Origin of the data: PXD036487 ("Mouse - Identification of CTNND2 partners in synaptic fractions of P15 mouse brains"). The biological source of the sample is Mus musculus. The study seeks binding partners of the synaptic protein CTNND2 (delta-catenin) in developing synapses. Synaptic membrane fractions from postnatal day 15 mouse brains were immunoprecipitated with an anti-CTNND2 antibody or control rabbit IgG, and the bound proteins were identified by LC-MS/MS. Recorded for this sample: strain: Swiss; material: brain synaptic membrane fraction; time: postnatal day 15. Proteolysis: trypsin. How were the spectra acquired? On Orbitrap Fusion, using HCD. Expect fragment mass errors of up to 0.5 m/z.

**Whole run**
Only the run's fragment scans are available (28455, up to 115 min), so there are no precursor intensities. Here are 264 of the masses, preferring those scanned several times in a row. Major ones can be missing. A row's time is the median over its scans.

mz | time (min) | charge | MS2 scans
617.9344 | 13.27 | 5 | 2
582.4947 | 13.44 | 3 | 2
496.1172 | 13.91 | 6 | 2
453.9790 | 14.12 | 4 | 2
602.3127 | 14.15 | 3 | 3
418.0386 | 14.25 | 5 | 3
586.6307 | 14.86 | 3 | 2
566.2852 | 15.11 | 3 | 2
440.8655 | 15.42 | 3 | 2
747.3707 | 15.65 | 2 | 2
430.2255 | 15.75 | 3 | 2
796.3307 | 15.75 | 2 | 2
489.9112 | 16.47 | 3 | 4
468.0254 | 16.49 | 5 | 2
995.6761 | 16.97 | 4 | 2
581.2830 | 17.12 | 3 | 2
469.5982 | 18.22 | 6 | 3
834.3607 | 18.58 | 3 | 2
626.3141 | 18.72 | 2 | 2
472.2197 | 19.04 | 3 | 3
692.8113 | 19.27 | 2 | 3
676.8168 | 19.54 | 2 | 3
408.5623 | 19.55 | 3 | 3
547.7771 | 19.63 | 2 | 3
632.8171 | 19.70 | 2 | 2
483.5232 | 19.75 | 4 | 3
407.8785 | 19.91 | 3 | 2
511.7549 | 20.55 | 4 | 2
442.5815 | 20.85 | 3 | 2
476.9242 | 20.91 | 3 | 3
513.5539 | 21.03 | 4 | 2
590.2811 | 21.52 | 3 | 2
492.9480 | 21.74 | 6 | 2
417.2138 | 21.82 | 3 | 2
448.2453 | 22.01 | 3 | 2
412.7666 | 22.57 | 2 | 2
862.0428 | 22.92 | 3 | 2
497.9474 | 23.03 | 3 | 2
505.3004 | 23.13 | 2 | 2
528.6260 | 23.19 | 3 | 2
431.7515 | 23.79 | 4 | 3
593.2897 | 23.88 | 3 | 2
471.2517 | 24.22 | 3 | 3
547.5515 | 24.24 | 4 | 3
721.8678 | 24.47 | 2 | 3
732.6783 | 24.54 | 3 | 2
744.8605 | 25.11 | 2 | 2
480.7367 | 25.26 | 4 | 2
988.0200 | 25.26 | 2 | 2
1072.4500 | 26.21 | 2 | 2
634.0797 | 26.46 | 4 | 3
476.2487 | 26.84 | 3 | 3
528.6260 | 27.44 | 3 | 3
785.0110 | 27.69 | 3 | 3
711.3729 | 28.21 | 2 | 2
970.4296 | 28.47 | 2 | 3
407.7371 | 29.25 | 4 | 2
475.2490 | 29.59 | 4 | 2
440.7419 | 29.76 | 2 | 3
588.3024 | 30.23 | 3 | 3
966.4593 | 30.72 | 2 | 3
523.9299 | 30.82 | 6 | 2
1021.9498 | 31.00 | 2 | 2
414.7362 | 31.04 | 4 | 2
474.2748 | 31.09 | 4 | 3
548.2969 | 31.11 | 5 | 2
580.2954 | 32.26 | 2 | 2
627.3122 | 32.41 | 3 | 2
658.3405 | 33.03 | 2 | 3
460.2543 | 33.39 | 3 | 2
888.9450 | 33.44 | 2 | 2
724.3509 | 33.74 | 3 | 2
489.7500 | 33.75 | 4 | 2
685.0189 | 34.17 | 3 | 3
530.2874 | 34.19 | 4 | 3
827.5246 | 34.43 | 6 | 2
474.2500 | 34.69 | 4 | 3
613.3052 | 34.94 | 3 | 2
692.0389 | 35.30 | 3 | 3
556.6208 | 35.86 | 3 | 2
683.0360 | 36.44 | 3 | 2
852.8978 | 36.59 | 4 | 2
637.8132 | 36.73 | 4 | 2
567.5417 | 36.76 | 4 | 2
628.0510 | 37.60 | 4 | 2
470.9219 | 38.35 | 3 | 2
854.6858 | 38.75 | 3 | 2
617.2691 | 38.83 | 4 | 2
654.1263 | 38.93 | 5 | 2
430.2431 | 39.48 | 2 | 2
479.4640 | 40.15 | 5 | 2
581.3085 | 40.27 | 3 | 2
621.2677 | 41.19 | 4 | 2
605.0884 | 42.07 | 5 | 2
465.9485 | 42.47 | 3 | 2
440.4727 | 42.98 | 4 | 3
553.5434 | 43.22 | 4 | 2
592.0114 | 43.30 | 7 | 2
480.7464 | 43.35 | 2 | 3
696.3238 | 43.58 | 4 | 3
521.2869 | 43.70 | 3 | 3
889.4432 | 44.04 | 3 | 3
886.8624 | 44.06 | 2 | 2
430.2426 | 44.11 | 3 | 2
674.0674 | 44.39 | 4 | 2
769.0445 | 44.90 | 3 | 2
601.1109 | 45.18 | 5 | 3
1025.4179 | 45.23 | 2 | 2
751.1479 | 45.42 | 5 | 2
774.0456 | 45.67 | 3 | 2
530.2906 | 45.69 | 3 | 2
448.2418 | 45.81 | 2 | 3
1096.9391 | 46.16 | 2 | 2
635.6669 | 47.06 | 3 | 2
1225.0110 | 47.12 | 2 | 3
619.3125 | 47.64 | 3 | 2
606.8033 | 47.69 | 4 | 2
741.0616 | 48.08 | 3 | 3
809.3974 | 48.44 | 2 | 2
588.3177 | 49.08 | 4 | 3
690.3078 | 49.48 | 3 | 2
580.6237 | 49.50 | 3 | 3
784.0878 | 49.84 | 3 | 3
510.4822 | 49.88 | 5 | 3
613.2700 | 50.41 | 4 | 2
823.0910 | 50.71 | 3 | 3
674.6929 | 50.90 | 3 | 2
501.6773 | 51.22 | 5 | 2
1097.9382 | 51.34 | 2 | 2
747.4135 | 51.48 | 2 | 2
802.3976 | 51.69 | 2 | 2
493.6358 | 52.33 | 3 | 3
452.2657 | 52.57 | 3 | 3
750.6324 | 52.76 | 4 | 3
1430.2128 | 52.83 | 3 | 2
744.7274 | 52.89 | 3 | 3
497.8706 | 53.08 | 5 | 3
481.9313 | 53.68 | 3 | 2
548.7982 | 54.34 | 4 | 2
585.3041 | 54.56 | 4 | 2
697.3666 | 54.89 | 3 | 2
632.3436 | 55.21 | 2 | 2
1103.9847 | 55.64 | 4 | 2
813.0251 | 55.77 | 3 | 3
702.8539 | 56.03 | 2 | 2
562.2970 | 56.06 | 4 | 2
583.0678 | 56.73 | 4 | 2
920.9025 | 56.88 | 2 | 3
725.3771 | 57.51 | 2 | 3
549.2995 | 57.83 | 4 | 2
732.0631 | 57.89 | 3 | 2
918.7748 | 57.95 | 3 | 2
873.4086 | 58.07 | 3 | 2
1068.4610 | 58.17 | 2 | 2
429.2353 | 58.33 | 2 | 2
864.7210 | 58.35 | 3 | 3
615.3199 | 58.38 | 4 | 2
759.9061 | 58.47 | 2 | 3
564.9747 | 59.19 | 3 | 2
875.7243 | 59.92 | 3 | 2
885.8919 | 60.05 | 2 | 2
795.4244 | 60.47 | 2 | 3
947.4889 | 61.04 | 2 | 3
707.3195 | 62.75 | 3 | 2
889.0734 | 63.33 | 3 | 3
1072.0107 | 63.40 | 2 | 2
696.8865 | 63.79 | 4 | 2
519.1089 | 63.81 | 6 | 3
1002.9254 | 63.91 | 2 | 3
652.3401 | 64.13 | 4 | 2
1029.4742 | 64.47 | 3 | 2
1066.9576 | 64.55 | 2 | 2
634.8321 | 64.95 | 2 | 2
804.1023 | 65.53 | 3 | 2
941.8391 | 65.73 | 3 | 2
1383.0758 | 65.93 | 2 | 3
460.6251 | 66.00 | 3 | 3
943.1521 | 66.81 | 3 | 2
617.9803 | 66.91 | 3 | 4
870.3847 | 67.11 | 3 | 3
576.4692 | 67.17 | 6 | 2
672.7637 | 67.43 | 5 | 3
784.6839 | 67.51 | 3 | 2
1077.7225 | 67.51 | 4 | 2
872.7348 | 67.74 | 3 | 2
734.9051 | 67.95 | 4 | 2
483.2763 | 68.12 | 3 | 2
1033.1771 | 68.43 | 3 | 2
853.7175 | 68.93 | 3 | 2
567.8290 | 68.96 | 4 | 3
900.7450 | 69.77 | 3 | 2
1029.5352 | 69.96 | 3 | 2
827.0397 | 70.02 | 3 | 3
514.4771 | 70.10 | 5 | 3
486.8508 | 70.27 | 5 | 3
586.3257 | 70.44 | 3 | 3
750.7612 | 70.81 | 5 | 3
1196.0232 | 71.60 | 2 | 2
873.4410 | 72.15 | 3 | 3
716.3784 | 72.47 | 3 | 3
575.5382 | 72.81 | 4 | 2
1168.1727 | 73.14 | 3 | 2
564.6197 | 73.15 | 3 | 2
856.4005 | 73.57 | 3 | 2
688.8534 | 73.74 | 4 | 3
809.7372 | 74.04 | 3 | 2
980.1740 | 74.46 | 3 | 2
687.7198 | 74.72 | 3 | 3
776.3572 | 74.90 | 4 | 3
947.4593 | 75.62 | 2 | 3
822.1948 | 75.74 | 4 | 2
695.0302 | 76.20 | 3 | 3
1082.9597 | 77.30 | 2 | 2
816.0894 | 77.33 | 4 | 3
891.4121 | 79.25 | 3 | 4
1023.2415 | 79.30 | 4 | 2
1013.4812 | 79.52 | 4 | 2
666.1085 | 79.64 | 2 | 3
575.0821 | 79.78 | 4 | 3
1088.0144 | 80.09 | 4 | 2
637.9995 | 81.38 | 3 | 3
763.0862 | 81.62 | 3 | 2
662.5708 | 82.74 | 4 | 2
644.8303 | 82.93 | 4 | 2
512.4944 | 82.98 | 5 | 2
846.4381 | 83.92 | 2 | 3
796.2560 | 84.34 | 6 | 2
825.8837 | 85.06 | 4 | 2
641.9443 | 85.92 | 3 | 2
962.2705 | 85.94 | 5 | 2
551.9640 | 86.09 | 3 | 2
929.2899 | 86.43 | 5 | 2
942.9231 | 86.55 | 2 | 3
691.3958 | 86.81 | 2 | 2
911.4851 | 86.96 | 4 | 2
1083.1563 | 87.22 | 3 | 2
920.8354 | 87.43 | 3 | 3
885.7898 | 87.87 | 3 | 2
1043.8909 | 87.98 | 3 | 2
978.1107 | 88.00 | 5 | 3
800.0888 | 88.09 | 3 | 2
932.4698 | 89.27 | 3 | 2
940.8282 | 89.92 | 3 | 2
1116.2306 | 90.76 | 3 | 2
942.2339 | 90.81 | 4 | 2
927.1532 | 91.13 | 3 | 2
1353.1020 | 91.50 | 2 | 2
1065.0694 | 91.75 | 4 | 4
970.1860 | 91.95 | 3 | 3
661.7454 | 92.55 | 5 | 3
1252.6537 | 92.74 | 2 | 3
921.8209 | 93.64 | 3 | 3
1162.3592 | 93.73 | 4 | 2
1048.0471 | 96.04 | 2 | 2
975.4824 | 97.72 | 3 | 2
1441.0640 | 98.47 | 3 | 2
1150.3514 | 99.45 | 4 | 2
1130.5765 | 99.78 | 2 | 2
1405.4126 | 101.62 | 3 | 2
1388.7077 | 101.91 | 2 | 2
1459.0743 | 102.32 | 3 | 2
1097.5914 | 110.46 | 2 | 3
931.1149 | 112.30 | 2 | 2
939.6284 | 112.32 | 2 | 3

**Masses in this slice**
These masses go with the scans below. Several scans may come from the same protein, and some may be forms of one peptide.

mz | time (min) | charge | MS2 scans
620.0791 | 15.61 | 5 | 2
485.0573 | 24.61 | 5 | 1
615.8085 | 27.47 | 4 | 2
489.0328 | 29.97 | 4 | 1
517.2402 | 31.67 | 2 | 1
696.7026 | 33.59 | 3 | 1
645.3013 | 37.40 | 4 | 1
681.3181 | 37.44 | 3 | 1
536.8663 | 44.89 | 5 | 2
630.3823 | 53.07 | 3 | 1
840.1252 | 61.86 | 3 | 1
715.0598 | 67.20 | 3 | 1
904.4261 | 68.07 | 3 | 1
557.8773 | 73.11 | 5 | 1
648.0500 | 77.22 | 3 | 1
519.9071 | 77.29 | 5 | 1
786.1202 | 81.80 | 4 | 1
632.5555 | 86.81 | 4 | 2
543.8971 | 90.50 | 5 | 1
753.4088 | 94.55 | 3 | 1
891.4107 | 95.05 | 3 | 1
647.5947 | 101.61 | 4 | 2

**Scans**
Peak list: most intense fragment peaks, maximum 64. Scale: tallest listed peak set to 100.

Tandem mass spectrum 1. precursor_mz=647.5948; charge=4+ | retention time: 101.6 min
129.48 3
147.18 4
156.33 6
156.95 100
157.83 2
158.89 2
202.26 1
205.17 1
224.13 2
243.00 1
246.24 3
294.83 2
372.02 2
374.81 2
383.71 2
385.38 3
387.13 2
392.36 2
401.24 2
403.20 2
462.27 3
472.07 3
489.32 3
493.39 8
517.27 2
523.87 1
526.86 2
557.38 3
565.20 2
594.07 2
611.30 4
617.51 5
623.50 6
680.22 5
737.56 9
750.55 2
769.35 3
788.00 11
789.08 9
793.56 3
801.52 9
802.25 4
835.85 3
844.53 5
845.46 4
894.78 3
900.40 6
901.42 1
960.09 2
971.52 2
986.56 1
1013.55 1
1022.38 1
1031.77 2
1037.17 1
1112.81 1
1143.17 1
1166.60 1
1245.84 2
Peaks accounted for:
* 147.18 = y1
* 246.24 = y2
* 489.32 = y5
* 1245.84 = y12
* 623.50 = y12++
* 680.22 = y13++
* 737.56 = y14++
* 788.00 = y15++
* 844.53 = y16++
* 801.52 = b7
* 401.24 = b7++
* 900.40 = b8
* 1013.55 = b9
* 901.42 = b8 M+1
Suggested sequence: TAHSFEQVLTDITDAIKLDSGVVK (0.90)

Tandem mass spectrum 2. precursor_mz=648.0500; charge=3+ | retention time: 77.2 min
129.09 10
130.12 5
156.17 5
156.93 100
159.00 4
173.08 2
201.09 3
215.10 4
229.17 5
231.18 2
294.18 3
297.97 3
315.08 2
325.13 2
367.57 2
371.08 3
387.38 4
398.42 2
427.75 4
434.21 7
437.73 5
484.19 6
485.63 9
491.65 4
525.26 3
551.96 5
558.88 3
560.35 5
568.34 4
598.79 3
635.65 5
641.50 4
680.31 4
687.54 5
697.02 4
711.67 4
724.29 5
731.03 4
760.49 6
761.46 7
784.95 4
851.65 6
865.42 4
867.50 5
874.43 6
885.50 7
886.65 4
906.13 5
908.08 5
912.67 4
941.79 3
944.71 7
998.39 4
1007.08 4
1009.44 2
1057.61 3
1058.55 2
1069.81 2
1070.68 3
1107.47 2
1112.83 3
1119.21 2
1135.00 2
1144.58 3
Peaks accounted for:
* 560.35 = y4
* 760.49 = y6
* 944.71 = y8
* 1057.61 = y9
* 1144.58 = y10
* 885.50 = b9
* 129.09 = y1-H2O
* 159.00 = imm(W)
* 886.65 = b9 M+1
* 1058.55 = y9 M+1
Suggested sequence: KLGALLDSSIAIAEVWKK (0.90)

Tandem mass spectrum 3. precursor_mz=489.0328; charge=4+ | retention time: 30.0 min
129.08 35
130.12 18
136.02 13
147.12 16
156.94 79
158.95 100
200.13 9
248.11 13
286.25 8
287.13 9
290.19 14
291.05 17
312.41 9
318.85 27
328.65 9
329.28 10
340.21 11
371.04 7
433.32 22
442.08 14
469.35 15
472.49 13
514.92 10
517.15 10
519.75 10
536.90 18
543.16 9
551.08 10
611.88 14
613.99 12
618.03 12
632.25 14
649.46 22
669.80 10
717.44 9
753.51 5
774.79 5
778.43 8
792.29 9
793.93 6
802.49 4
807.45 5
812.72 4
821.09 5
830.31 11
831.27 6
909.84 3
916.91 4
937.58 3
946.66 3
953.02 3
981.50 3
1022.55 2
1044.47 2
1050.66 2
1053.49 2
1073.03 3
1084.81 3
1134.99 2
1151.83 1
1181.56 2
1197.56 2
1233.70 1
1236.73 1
Peaks accounted for:
* 147.12 = y1
* 248.11 = y2
* 517.15 = y5
* 536.90 = y10++
* 649.46 = y12++
* 433.32 = y12+++
* 821.09 = y15++
* 613.99 = y17+++
* 328.65 = b6++
* 753.51 = b7
* 611.88 = b11++
* 129.08 = y1-H2O
* 156.94 = a2 or b3++
Suggested sequence: IAKEVDPQGQRTIGVITK (0.99)

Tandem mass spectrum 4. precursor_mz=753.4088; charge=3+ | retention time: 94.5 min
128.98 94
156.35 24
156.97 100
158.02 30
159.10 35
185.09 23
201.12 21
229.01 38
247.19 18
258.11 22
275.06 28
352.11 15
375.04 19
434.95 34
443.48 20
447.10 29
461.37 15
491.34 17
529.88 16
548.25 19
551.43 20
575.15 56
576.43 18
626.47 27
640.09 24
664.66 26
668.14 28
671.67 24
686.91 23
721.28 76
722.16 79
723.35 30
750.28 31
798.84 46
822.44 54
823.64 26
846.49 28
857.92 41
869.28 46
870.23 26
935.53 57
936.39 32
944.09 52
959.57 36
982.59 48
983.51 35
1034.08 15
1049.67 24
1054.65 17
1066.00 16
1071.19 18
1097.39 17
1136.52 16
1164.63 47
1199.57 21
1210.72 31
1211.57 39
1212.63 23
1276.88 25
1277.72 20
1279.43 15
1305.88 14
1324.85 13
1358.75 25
Peaks accounted for:
* 275.06 = y2
* 461.37 = y4
* 721.28 = y6
* 822.44 = y7
* 935.53 = y8
* 1276.88 = y11
* 1066.00 = y18++
* 258.11 = b2
* 869.28 = b7
* 982.59 = b8
* 548.25 = b9++
* 1210.72 = b10
* 936.39 = y8 M+1
* 983.51 = b8 M+1
* 1277.72 = y11 M+1
Suggested sequence: KEVYFMAIIDILTPYDAKK (0.99)

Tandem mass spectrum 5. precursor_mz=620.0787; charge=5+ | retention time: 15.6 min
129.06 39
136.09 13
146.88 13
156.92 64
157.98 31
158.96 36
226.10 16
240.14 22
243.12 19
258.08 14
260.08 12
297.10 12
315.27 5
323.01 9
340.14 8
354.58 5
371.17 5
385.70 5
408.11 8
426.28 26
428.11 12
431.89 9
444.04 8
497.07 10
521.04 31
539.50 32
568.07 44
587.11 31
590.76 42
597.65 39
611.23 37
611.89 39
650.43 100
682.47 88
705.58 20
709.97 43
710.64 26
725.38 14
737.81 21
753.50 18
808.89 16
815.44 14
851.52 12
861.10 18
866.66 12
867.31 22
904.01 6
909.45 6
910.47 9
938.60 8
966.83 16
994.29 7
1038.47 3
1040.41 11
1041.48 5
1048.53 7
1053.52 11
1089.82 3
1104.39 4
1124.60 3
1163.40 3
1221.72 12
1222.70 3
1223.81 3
Peaks accounted for:
* 146.88 = y1
* 851.52 = y7
* 426.28 = y7++
* 1053.52 = y9
* 1124.60 = y10
* 1221.72 = y11
* 611.23 = y11++
* 867.31 = y16++
* 597.65 = y17+++
* 909.45 = y28+++
* 243.12 = b2
* 371.17 = b3
* 428.11 = b4
* 568.07 = b12++
* 938.60 = b20++
* 129.06 = y1-H2O
* 258.08 = y2-H2O
* 136.09 = imm(Y)
* 1222.70 = y11 M+1
Suggested sequence: [Acetyl]-AEQGAGGDGHRGGDGATHSDPASDGYKVQEK (0.99)

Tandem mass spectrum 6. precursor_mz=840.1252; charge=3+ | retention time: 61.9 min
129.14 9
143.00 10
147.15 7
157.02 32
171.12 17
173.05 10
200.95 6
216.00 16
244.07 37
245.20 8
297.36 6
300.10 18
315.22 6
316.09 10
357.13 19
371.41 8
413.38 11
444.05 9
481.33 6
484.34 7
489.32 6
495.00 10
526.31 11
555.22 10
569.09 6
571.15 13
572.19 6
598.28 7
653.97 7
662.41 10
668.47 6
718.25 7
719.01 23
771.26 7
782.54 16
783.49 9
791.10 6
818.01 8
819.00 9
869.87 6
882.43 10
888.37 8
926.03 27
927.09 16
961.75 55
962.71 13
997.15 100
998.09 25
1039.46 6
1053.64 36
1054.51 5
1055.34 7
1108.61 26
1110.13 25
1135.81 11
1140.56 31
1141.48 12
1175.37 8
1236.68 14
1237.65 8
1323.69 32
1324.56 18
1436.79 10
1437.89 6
Peaks accounted for:
* 147.15 = y1
* 315.22 = y3
* 316.09 = y7++
* 1140.56 = y12
* 571.15 = y12++
* 782.54 = y16++
* 818.01 = y17++
* 882.43 = y18++
* 926.03 = y19++
* 961.75 = y20++
* 997.15 = y21++
* 1053.64 = y22++
* 1110.13 = y23++
* 171.12 = b2
* 300.10 = b3
* 413.38 = b4
* 526.31 = b5
* 668.47 = b7
* 129.14 = y1-H2O
* 200.95 = y2-NH3
* 143.00 = a2
* 1141.48 = y12 M+1
Suggested sequence: GLELLAASEAPRAVPGQVQASGTPAK (0.98)

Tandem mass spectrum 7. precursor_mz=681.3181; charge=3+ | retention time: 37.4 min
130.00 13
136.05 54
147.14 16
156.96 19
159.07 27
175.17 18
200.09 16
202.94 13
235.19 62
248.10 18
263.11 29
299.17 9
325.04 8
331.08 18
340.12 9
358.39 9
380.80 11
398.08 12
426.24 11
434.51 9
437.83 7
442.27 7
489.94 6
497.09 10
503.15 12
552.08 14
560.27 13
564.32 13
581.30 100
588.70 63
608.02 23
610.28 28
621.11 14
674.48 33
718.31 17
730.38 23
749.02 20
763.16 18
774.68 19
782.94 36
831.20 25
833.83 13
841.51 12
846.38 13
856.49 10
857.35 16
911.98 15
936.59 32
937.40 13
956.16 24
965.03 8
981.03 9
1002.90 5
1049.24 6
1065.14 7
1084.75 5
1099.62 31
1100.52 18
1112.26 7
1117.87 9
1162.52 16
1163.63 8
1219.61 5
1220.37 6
Peaks accounted for:
* 147.14 = y1
* 248.10 = y2
* 325.04 = y6++
* 489.94 = y9++
* 1162.52 = y11
* 1219.61 = y12
* 610.28 = y12++
* 674.48 = y13++
* 782.94 = y15++
* 856.49 = y16++
* 956.16 = y18++
* 202.94 = b2
* 331.08 = b3
* 130.00 = y1-NH3
* 503.15 = y5-H2O
* 718.31 = y7-H2O
* 175.17 = a2
* 1163.63 = y11 M+1
Suggested sequence: MAQFSEEGPSELSKDSATK (0.99)

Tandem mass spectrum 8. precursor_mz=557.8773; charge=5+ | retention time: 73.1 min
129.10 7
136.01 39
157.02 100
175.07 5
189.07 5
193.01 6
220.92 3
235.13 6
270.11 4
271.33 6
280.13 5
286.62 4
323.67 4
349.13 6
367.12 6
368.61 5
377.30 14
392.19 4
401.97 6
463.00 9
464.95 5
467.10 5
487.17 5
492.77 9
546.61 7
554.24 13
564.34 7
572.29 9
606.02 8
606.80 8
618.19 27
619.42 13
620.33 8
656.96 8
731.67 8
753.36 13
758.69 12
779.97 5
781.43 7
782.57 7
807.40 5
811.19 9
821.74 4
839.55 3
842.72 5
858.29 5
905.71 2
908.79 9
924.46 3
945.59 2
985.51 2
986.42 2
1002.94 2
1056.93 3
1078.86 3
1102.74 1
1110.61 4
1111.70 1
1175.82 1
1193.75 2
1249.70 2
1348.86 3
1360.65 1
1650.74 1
Peaks accounted for:
* 270.11 = y3
* 367.12 = y4
* 811.19 = y8
* 924.46 = y9
* 463.00 = y9++
* 1110.61 = y11
* 807.40 = y15++
* 572.29 = y16+++
* 908.79 = y17++
* 606.02 = y17+++
* 618.19 = b6
* 781.43 = b7
* 349.13 = y4-H2O
* 487.17 = b4-NH3
* 753.36 = a7
* 554.24 = p-H2O^5
* 136.01 = imm(Y)
* 1111.70 = y11 M+1
Suggested sequence: TRDMGGYSTTTDFIKSVIGHLHPHGG isolated at M+1 (0.99)

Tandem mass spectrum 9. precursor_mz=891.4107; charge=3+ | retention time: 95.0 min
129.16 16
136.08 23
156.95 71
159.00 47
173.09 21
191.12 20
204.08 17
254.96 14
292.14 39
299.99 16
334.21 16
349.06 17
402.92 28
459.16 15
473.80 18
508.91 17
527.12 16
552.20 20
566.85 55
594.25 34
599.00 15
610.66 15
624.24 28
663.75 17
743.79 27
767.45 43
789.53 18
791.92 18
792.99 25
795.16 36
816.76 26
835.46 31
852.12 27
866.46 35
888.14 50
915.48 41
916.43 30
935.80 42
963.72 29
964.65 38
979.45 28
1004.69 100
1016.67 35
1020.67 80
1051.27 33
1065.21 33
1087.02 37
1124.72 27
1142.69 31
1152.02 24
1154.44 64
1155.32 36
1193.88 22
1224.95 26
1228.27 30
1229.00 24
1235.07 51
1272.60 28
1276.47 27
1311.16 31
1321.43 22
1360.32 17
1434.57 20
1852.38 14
Peaks accounted for:
* 204.08 = y2
* 624.24 = y6
* 915.48 = y9
* 1004.69 = y18++
* 1154.44 = y21++
* 552.20 = b5
* 1235.07 = b22++
* 129.16 = y1-H2O
* 191.12 = a2
* 1272.60 = b11 or y12
* 136.08 = imm(Y)
* 916.43 = y9 M+1
Suggested sequence: MSFGEIEEDAYQEDLGFSLGHLGK (0.90)

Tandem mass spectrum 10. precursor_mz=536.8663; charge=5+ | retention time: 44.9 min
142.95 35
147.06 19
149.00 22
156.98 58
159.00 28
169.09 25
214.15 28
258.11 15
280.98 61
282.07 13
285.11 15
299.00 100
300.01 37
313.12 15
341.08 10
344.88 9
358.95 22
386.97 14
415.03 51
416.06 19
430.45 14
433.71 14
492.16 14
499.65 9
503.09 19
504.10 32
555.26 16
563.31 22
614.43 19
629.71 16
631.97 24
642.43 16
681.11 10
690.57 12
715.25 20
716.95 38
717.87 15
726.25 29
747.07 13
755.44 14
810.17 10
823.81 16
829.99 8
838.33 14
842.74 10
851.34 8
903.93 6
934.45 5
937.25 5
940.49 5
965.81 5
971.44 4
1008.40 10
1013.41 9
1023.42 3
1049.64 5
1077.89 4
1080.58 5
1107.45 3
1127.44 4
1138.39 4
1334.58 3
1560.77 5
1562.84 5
Peaks accounted for:
* 147.06 = y1
* 492.16 = y4
* 563.31 = y5
* 142.95 = b2
* 214.15 = b3
* 313.12 = b4
* 156.98 = b4++
* 715.25 = b13++
* 823.81 = b15++
* 937.25 = b17++
* 1138.39 = b21++
* 258.11 = y2-H2O
* 285.11 = a4
Suggested sequence: AAAVPVEFKEHHLSEVQNMASEEK (0.90)

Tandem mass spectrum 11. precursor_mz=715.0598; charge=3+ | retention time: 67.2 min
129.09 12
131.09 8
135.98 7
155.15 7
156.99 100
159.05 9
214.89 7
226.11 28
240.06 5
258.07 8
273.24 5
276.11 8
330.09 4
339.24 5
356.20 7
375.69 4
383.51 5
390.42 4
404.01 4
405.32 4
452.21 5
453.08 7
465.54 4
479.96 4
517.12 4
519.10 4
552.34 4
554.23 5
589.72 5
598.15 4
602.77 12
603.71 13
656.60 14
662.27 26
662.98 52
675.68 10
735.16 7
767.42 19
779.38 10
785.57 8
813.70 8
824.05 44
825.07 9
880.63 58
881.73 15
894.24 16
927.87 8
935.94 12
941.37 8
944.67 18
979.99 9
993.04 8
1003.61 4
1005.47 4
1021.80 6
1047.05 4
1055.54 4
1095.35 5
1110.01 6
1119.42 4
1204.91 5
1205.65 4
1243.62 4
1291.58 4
Peaks accounted for:
* 276.11 = y2
* 554.23 = y9++
* 602.77 = y10++
* 1291.58 = y11
* 767.42 = y13++
* 824.05 = y14++
* 880.63 = y15++
* 944.67 = y16++
* 993.04 = y17++
* 1021.80 = y18++
* 159.05 = b2
* 129.09 = y1-H2O
* 258.07 = y2-H2O
* 656.60 = y17-H2O+++
* 131.09 = a2
* 356.20 = a4
* 675.68 = b13++ or y18-H2O+++
* 935.94 = y16-H2O++ or y16-NH3++
* 135.98 = imm(Y)
Suggested sequence: TGPQLLELSPKEGIYIQEK (0.99)

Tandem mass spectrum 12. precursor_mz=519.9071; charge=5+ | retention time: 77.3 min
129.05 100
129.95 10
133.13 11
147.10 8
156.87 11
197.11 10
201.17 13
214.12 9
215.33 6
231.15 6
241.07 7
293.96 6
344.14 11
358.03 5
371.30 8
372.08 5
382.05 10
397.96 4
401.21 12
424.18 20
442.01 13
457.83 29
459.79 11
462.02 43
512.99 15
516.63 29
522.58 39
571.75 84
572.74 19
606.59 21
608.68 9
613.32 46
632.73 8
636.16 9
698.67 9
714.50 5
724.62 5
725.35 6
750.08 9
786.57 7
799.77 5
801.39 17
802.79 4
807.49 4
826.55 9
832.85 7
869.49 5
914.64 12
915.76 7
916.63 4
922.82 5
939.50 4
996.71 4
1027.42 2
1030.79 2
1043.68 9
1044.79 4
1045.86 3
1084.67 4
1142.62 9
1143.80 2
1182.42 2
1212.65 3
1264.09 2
Peaks accounted for:
* 147.10 = y1
* 786.57 = y7
* 914.64 = y8
* 457.83 = y8++
* 1043.68 = y9
* 522.58 = y9++
* 636.16 = y11++
* 1182.42 = y22++
* 129.05 = y1-H2O
* 371.30 = y3-NH3
* 214.12 = b3-H2O
* 915.76 = y8 M+1
* 1044.79 = y9 M+1
Suggested sequence: GSSLGNAVNLAVLKLNEQGLLDKLK isolated at M+1 (0.30) or GSSLGNAVN[Deamidated]LAVLKLNEQGLLDKLK (0.25) or GSSLGN[Deamidated]AVNLAVLKLNEQGLLDKLK (0.05) or another sequence or form (0.40)
The extra dalton could be deamidation or an isotope peak.

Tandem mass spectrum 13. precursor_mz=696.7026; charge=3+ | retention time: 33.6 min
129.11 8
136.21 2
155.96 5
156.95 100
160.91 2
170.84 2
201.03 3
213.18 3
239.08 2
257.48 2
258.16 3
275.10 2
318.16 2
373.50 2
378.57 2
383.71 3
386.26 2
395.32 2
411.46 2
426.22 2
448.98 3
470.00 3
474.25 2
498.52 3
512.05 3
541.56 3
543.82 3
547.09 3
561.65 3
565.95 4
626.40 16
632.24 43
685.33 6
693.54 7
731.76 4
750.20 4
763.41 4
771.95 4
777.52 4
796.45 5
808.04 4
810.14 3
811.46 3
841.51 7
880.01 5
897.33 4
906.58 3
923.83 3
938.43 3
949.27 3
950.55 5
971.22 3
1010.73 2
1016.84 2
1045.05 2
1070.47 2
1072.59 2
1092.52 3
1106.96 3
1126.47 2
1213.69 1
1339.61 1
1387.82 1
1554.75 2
Peaks accounted for:
* 275.10 = y2
* 474.25 = y4
* 950.55 = y8
* 923.83 = y16++
* 156.95 = b3++
* 685.33 = b6
* 897.33 = b8
* 808.04 = b14++
* 258.16 = y2-NH3
* 386.26 = y3-NH3
* 136.21 = imm(Y)
Suggested sequence: KLAEENPDLQEAYIAKQK (0.99)

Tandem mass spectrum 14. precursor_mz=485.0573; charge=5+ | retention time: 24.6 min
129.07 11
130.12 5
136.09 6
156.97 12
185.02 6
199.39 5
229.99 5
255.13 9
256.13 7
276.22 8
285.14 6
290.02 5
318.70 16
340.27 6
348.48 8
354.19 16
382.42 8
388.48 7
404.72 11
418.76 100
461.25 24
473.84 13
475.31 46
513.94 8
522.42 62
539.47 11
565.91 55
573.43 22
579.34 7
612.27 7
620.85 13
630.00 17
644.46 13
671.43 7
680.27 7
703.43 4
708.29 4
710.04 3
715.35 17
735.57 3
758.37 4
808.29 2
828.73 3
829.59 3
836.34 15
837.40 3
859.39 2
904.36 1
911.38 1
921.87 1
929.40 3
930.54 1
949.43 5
Peaks accounted for:
* 703.43 = y7
* 859.39 = y8
* 473.84 = y9++
* 522.42 = y10++
* 565.91 = y11++
* 630.00 = y12++
* 680.27 = y13++
* 579.34 = b5
* 318.70 = b6++
* 354.19 = b7++
* 836.34 = b8
* 418.76 = b8++
* 949.43 = b9
* 475.31 = b9++
* 156.97 = y1-H2O
* 255.13 = y2-NH3
* 929.40 = y9-NH3
* 620.85 = y12-H2O++
* 573.43 = b11-H2O++
* 837.40 = b8 M+1
* 930.54 = y9-NH3 M+1
Suggested sequence: ARVDHGAEIITQSPSRSSVASPR (0.99)

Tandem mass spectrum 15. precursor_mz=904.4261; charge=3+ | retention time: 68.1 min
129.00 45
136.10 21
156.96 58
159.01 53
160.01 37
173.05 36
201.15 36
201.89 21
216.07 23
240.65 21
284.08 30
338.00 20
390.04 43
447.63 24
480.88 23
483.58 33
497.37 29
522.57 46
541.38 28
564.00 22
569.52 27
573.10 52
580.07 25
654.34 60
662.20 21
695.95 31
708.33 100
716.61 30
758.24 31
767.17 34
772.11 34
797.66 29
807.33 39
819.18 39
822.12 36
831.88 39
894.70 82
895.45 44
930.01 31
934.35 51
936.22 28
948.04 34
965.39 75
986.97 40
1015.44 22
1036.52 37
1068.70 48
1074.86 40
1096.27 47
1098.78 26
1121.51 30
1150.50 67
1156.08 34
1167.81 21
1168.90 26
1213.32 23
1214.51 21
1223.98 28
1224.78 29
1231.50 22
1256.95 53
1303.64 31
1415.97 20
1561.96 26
Peaks accounted for:
* 390.04 = y4
* 807.33 = y8
* 447.63 = y9++
* 965.39 = y10
* 1096.27 = y11
* 1224.78 = y12
* 772.11 = y15++
* 695.95 = y20+++
* 201.15 = b2
* 541.38 = b10++
* 129.00 = y1-H2O
* 173.05 = a2
Suggested sequence: AEPSQLDIKVSDFGQMASGM[Oxidation]NVDAGK (0.90)

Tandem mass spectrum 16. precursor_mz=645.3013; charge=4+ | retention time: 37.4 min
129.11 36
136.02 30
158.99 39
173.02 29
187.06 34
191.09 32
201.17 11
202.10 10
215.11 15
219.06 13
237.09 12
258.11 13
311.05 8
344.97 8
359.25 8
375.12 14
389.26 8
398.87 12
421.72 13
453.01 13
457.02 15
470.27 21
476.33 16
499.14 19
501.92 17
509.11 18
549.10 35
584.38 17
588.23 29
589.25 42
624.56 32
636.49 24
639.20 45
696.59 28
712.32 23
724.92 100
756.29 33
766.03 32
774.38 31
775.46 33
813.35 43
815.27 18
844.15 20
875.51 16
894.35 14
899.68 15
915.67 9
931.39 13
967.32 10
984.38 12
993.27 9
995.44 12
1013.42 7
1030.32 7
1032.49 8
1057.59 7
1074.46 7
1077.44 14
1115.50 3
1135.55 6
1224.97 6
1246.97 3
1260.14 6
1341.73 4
Peaks accounted for:
* 588.23 = y5
* 589.25 = y10++
* 624.56 = y11++
* 967.32 = y17++
* 1032.49 = y18++
* 258.11 = b2
* 875.51 = b7
* 766.03 = b13++
* 129.11 = y1-H2O
* 1030.32 = y9-H2O
* 499.14 = b4-NH3
* 756.29 = b6-H2O
* 359.25 = a3
* 774.38 = b6 or y20+++
Suggested sequence: QEEEEETERAVAEEEAMLAKEK (0.90)

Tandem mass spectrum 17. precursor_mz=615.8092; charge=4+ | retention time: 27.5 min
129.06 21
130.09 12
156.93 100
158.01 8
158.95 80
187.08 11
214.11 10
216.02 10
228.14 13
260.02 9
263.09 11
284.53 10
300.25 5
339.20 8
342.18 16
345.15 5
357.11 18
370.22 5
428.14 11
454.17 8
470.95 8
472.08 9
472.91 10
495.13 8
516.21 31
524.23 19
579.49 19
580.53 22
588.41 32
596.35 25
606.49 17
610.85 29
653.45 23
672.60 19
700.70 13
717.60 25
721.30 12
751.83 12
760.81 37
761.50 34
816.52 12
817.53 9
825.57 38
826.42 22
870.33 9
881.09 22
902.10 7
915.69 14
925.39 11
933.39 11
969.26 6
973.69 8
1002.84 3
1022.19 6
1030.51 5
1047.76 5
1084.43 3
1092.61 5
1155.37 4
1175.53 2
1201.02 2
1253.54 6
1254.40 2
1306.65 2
Peaks accounted for:
* 260.02 = y2
* 472.08 = y7++
* 653.45 = y10++
* 717.60 = y11++
* 760.81 = y12++
* 825.57 = y13++
* 933.39 = y15++
* 228.14 = b2
* 357.11 = b3
* 428.14 = b4
* 263.09 = b5++
* 596.35 = b6
* 342.18 = b7++
* 470.95 = b9++
* 1155.37 = b11
* 129.06 = y1-H2O
* 925.39 = y7-NH3
* 816.52 = y13-H2O++
* 339.20 = b3-H2O
Suggested sequence: VKEAPASQESQFTDRYPEHLK (0.99)

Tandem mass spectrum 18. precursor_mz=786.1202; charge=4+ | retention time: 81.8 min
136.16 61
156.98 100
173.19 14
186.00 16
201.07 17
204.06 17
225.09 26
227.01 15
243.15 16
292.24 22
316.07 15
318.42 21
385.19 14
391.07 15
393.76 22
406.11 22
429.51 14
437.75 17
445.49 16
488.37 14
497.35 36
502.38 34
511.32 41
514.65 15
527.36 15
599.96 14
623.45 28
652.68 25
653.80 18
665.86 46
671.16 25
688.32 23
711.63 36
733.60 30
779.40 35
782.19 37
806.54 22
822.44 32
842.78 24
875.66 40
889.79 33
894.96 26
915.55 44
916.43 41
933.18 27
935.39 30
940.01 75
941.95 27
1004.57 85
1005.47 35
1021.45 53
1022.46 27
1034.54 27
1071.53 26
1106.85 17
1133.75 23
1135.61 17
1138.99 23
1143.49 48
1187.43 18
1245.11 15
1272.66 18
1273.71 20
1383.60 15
Compared with scan 9, the neutral mass is about 469.24 Da heavier. The peaks in common include scan 9's y2, y9 and y18++. Shifted by that mass: that scan's b5 to 1021.45 (b9 here).
Peaks accounted for:
* 204.06 = y2
* 511.32 = y5
* 711.63 = y7
* 915.55 = y9
* 1143.49 = y11
* 1272.66 = y12
* 875.66 = y16++
* 940.01 = y17++
* 1004.57 = y18++
* 688.32 = b6
* 1021.45 = b9
* 935.39 = b16++
* 1133.75 = b20-H2O++
* 136.16 = imm(Y)
* 1022.46 = b9 M+1
Suggested sequence: QANRMSFGEIEEDAYQEDLGFSLGHLGK (0.99)

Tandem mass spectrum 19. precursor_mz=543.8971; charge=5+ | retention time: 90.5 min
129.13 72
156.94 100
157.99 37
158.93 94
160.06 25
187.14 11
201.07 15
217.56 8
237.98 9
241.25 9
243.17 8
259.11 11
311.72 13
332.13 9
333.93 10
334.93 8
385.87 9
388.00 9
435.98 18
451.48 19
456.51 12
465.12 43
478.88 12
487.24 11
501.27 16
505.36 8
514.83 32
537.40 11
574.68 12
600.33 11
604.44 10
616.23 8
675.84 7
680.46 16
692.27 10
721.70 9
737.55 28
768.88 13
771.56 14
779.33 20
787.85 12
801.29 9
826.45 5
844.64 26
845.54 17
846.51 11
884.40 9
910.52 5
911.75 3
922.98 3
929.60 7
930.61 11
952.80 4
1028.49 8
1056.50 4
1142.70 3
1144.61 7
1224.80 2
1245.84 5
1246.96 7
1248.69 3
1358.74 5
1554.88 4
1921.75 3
Relative to scan 1, this peptide measures about 128.10 Da heavier. Shared peaks include scan 1's y12, y14++, y15++ and y16++. Shifted by that mass, divided by the ion's charge: that scan's b7 to 929.60 (b8 here), b7++ to 465.12 (b8++ here), b8 to 1028.49 (b9 here).
Peaks accounted for:
* 604.44 = y6
* 1144.61 = y11
* 1245.84 = y12
* 1358.74 = y13
* 737.55 = y14++
* 787.85 = y15++
* 844.64 = y16++
* 801.29 = b7
* 929.60 = b8
* 465.12 = b8++
* 1028.49 = b9
* 514.83 = b9++
* 1056.50 = b19++
* 129.13 = y1-H2O
* 1224.80 = b11-H2O
* 1554.88 = b14-NH3
* 779.33 = y15-H2O++ or y15-NH3++
Suggested sequence: KTAHSFEQVLTDITDAIKLDSGVVK (0.90)

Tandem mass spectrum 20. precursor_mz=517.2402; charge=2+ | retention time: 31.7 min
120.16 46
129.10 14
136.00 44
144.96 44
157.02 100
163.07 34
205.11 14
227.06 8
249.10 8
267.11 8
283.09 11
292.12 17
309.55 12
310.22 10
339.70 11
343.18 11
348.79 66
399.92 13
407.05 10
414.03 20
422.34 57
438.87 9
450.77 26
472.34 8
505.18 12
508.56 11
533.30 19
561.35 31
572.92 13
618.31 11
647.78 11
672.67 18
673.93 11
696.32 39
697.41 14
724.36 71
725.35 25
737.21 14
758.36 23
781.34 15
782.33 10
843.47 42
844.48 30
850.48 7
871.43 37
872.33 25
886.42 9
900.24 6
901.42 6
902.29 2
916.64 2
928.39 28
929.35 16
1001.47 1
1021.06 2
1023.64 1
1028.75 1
Peaks accounted for:
* 163.07 = y2
* 310.22 = y3
* 758.36 = y6
* 886.42 = y7
* 561.35 = b4
* 724.36 = b5
* 871.43 = b6
* 928.39 = b7
* 292.12 = y3-H2O
* 533.30 = a4
* 136.00 = imm(Y)
* 725.35 = b5 M+1
* 872.33 = b6 M+1
* 929.35 = b7 M+1
Suggested sequence: FQREYFGS (0.99)

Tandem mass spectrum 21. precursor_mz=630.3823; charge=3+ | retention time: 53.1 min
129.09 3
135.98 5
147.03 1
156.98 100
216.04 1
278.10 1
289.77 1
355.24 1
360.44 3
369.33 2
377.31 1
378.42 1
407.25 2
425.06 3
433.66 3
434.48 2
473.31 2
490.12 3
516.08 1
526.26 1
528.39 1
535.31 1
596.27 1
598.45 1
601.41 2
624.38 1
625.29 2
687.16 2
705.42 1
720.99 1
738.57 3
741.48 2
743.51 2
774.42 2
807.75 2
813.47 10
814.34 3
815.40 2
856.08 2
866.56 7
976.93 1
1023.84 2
Peaks accounted for:
* 360.44 = y3
* 813.47 = y7
* 407.25 = y7++
* 738.57 = b6
* 866.56 = b7
* 129.09 = y1-H2O
* 814.34 = y7 M+1
Suggested sequence: QLRLINQPLPDLKNVK (0.90)

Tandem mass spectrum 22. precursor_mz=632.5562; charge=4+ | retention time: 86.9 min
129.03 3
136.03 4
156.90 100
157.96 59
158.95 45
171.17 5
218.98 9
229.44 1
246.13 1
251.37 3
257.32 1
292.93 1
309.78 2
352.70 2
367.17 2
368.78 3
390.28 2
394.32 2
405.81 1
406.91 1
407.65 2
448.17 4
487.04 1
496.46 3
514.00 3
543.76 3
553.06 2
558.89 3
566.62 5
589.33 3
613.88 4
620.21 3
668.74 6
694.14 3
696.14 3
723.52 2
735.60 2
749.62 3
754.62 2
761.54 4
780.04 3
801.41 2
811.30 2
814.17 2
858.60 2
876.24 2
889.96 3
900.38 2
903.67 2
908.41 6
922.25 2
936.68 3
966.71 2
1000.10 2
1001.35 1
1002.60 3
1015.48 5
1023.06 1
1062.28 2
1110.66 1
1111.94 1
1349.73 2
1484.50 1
Peaks accounted for:
* 367.17 = y4
* 811.30 = y8
* 908.41 = y17++
* 1002.60 = y19++
* 218.98 = a2
* 136.03 = imm(Y)
Suggested sequence: DMGGYSTTTDFIKSVIGHLHPHGG (0.90)

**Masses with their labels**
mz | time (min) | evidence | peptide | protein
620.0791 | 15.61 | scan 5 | [Acetyl]-AEQGAGGDGHRGGDGATHSDPASDGYKVQEK | Map7
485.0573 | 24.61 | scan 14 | ARVDHGAEIITQSPSRSSVASPR | Map2
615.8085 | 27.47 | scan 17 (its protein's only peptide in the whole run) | VKEAPASQESQFTDRYPEHLK | Ccdc59 (rests on one peptide)
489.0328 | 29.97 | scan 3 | IAKEVDPQGQRTIGVITK | Dnm1
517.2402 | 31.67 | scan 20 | FQREYFGS | Rps19bp1
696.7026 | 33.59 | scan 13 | KLAEENPDLQEAYIAKQK | Gdap1
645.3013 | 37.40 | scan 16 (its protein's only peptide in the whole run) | QEEEEETERAVAEEEAMLAKEK | Kmt2b (rests on one peptide)
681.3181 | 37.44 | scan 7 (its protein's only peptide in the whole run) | MAQFSEEGPSELSKDSATK | Pitpnm2 (rests on one peptide)
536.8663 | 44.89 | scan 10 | AAAVPVEFKEHHLSEVQNMASEEK | Idh3b
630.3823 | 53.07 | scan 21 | QLRLINQPLPDLKNVK | Map2
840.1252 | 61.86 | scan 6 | GLELLAASEAPRAVPGQVQASGTPAK | Rps19bp1
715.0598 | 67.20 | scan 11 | TGPQLLELSPKEGIYIQEK | Dst
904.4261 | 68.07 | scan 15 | AEPSQLDIKVSDFGQMASGM[Oxidation]NVDAGK | Map2
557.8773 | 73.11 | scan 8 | TRDMGGYSTTTDFIKSVIGHLHPHGG isolated at M+1 | Idh3b
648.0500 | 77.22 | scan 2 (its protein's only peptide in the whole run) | KLGALLDSSIAIAEVWKK | Custos (rests on one peptide)
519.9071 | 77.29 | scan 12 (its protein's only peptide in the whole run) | GSSLGNAVNLAVLKLNEQGLLDKLK isolated at M+1 (only a guess) | Gria2, if the peptide is right (rests on one peptide)
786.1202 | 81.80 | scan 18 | QANRMSFGEIEEDAYQEDLGFSLGHLGK | Prpf31
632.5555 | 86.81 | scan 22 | DMGGYSTTTDFIKSVIGHLHPHGG | Idh3b
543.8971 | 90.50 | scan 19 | KTAHSFEQVLTDITDAIKLDSGVVK | Dclk1
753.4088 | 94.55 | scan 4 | KEVYFMAIIDILTPYDAKK | Pip4k2b
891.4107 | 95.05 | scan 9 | MSFGEIEEDAYQEDLGFSLGHLGK | Prpf31
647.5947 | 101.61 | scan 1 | TAHSFEQVLTDITDAIKLDSGVVK | Dclk1

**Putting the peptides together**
- Scans 1 and 19: 2 peptides of Serine/threonine-protein kinase DCLK1 (Dclk1, Q9JLM8). These scans cover residues 208-232 of its 756 residues.
- Scans 6 and 20: 2 peptides of Active regulator of SIRT1 (Rps19bp1, Q8C6B9). These scans cover residues 9-34 and 136-143 of its 143 residues.
- Scans 8, 10 and 22: 3 peptides of Isocitrate dehydrogenase [NAD] subunit, mitochondrial (Idh3b, Q91VA7). These scans cover residues 72-95 and 359-384 of its 384 residues.
- Scans 9 and 18: 2 peptides of U4/U6 small nuclear ribonucleoprotein Prp31 (Prpf31, Q8CCF0). These scans cover residues 374-401 of its 499 residues.
- Scans 14, 15 and 21: 3 peptides of Microtubule-associated protein 2 (Map2, P20357). These scans cover residues 1047-1072, 1660-1675 and 1771-1793 of its 1828 residues.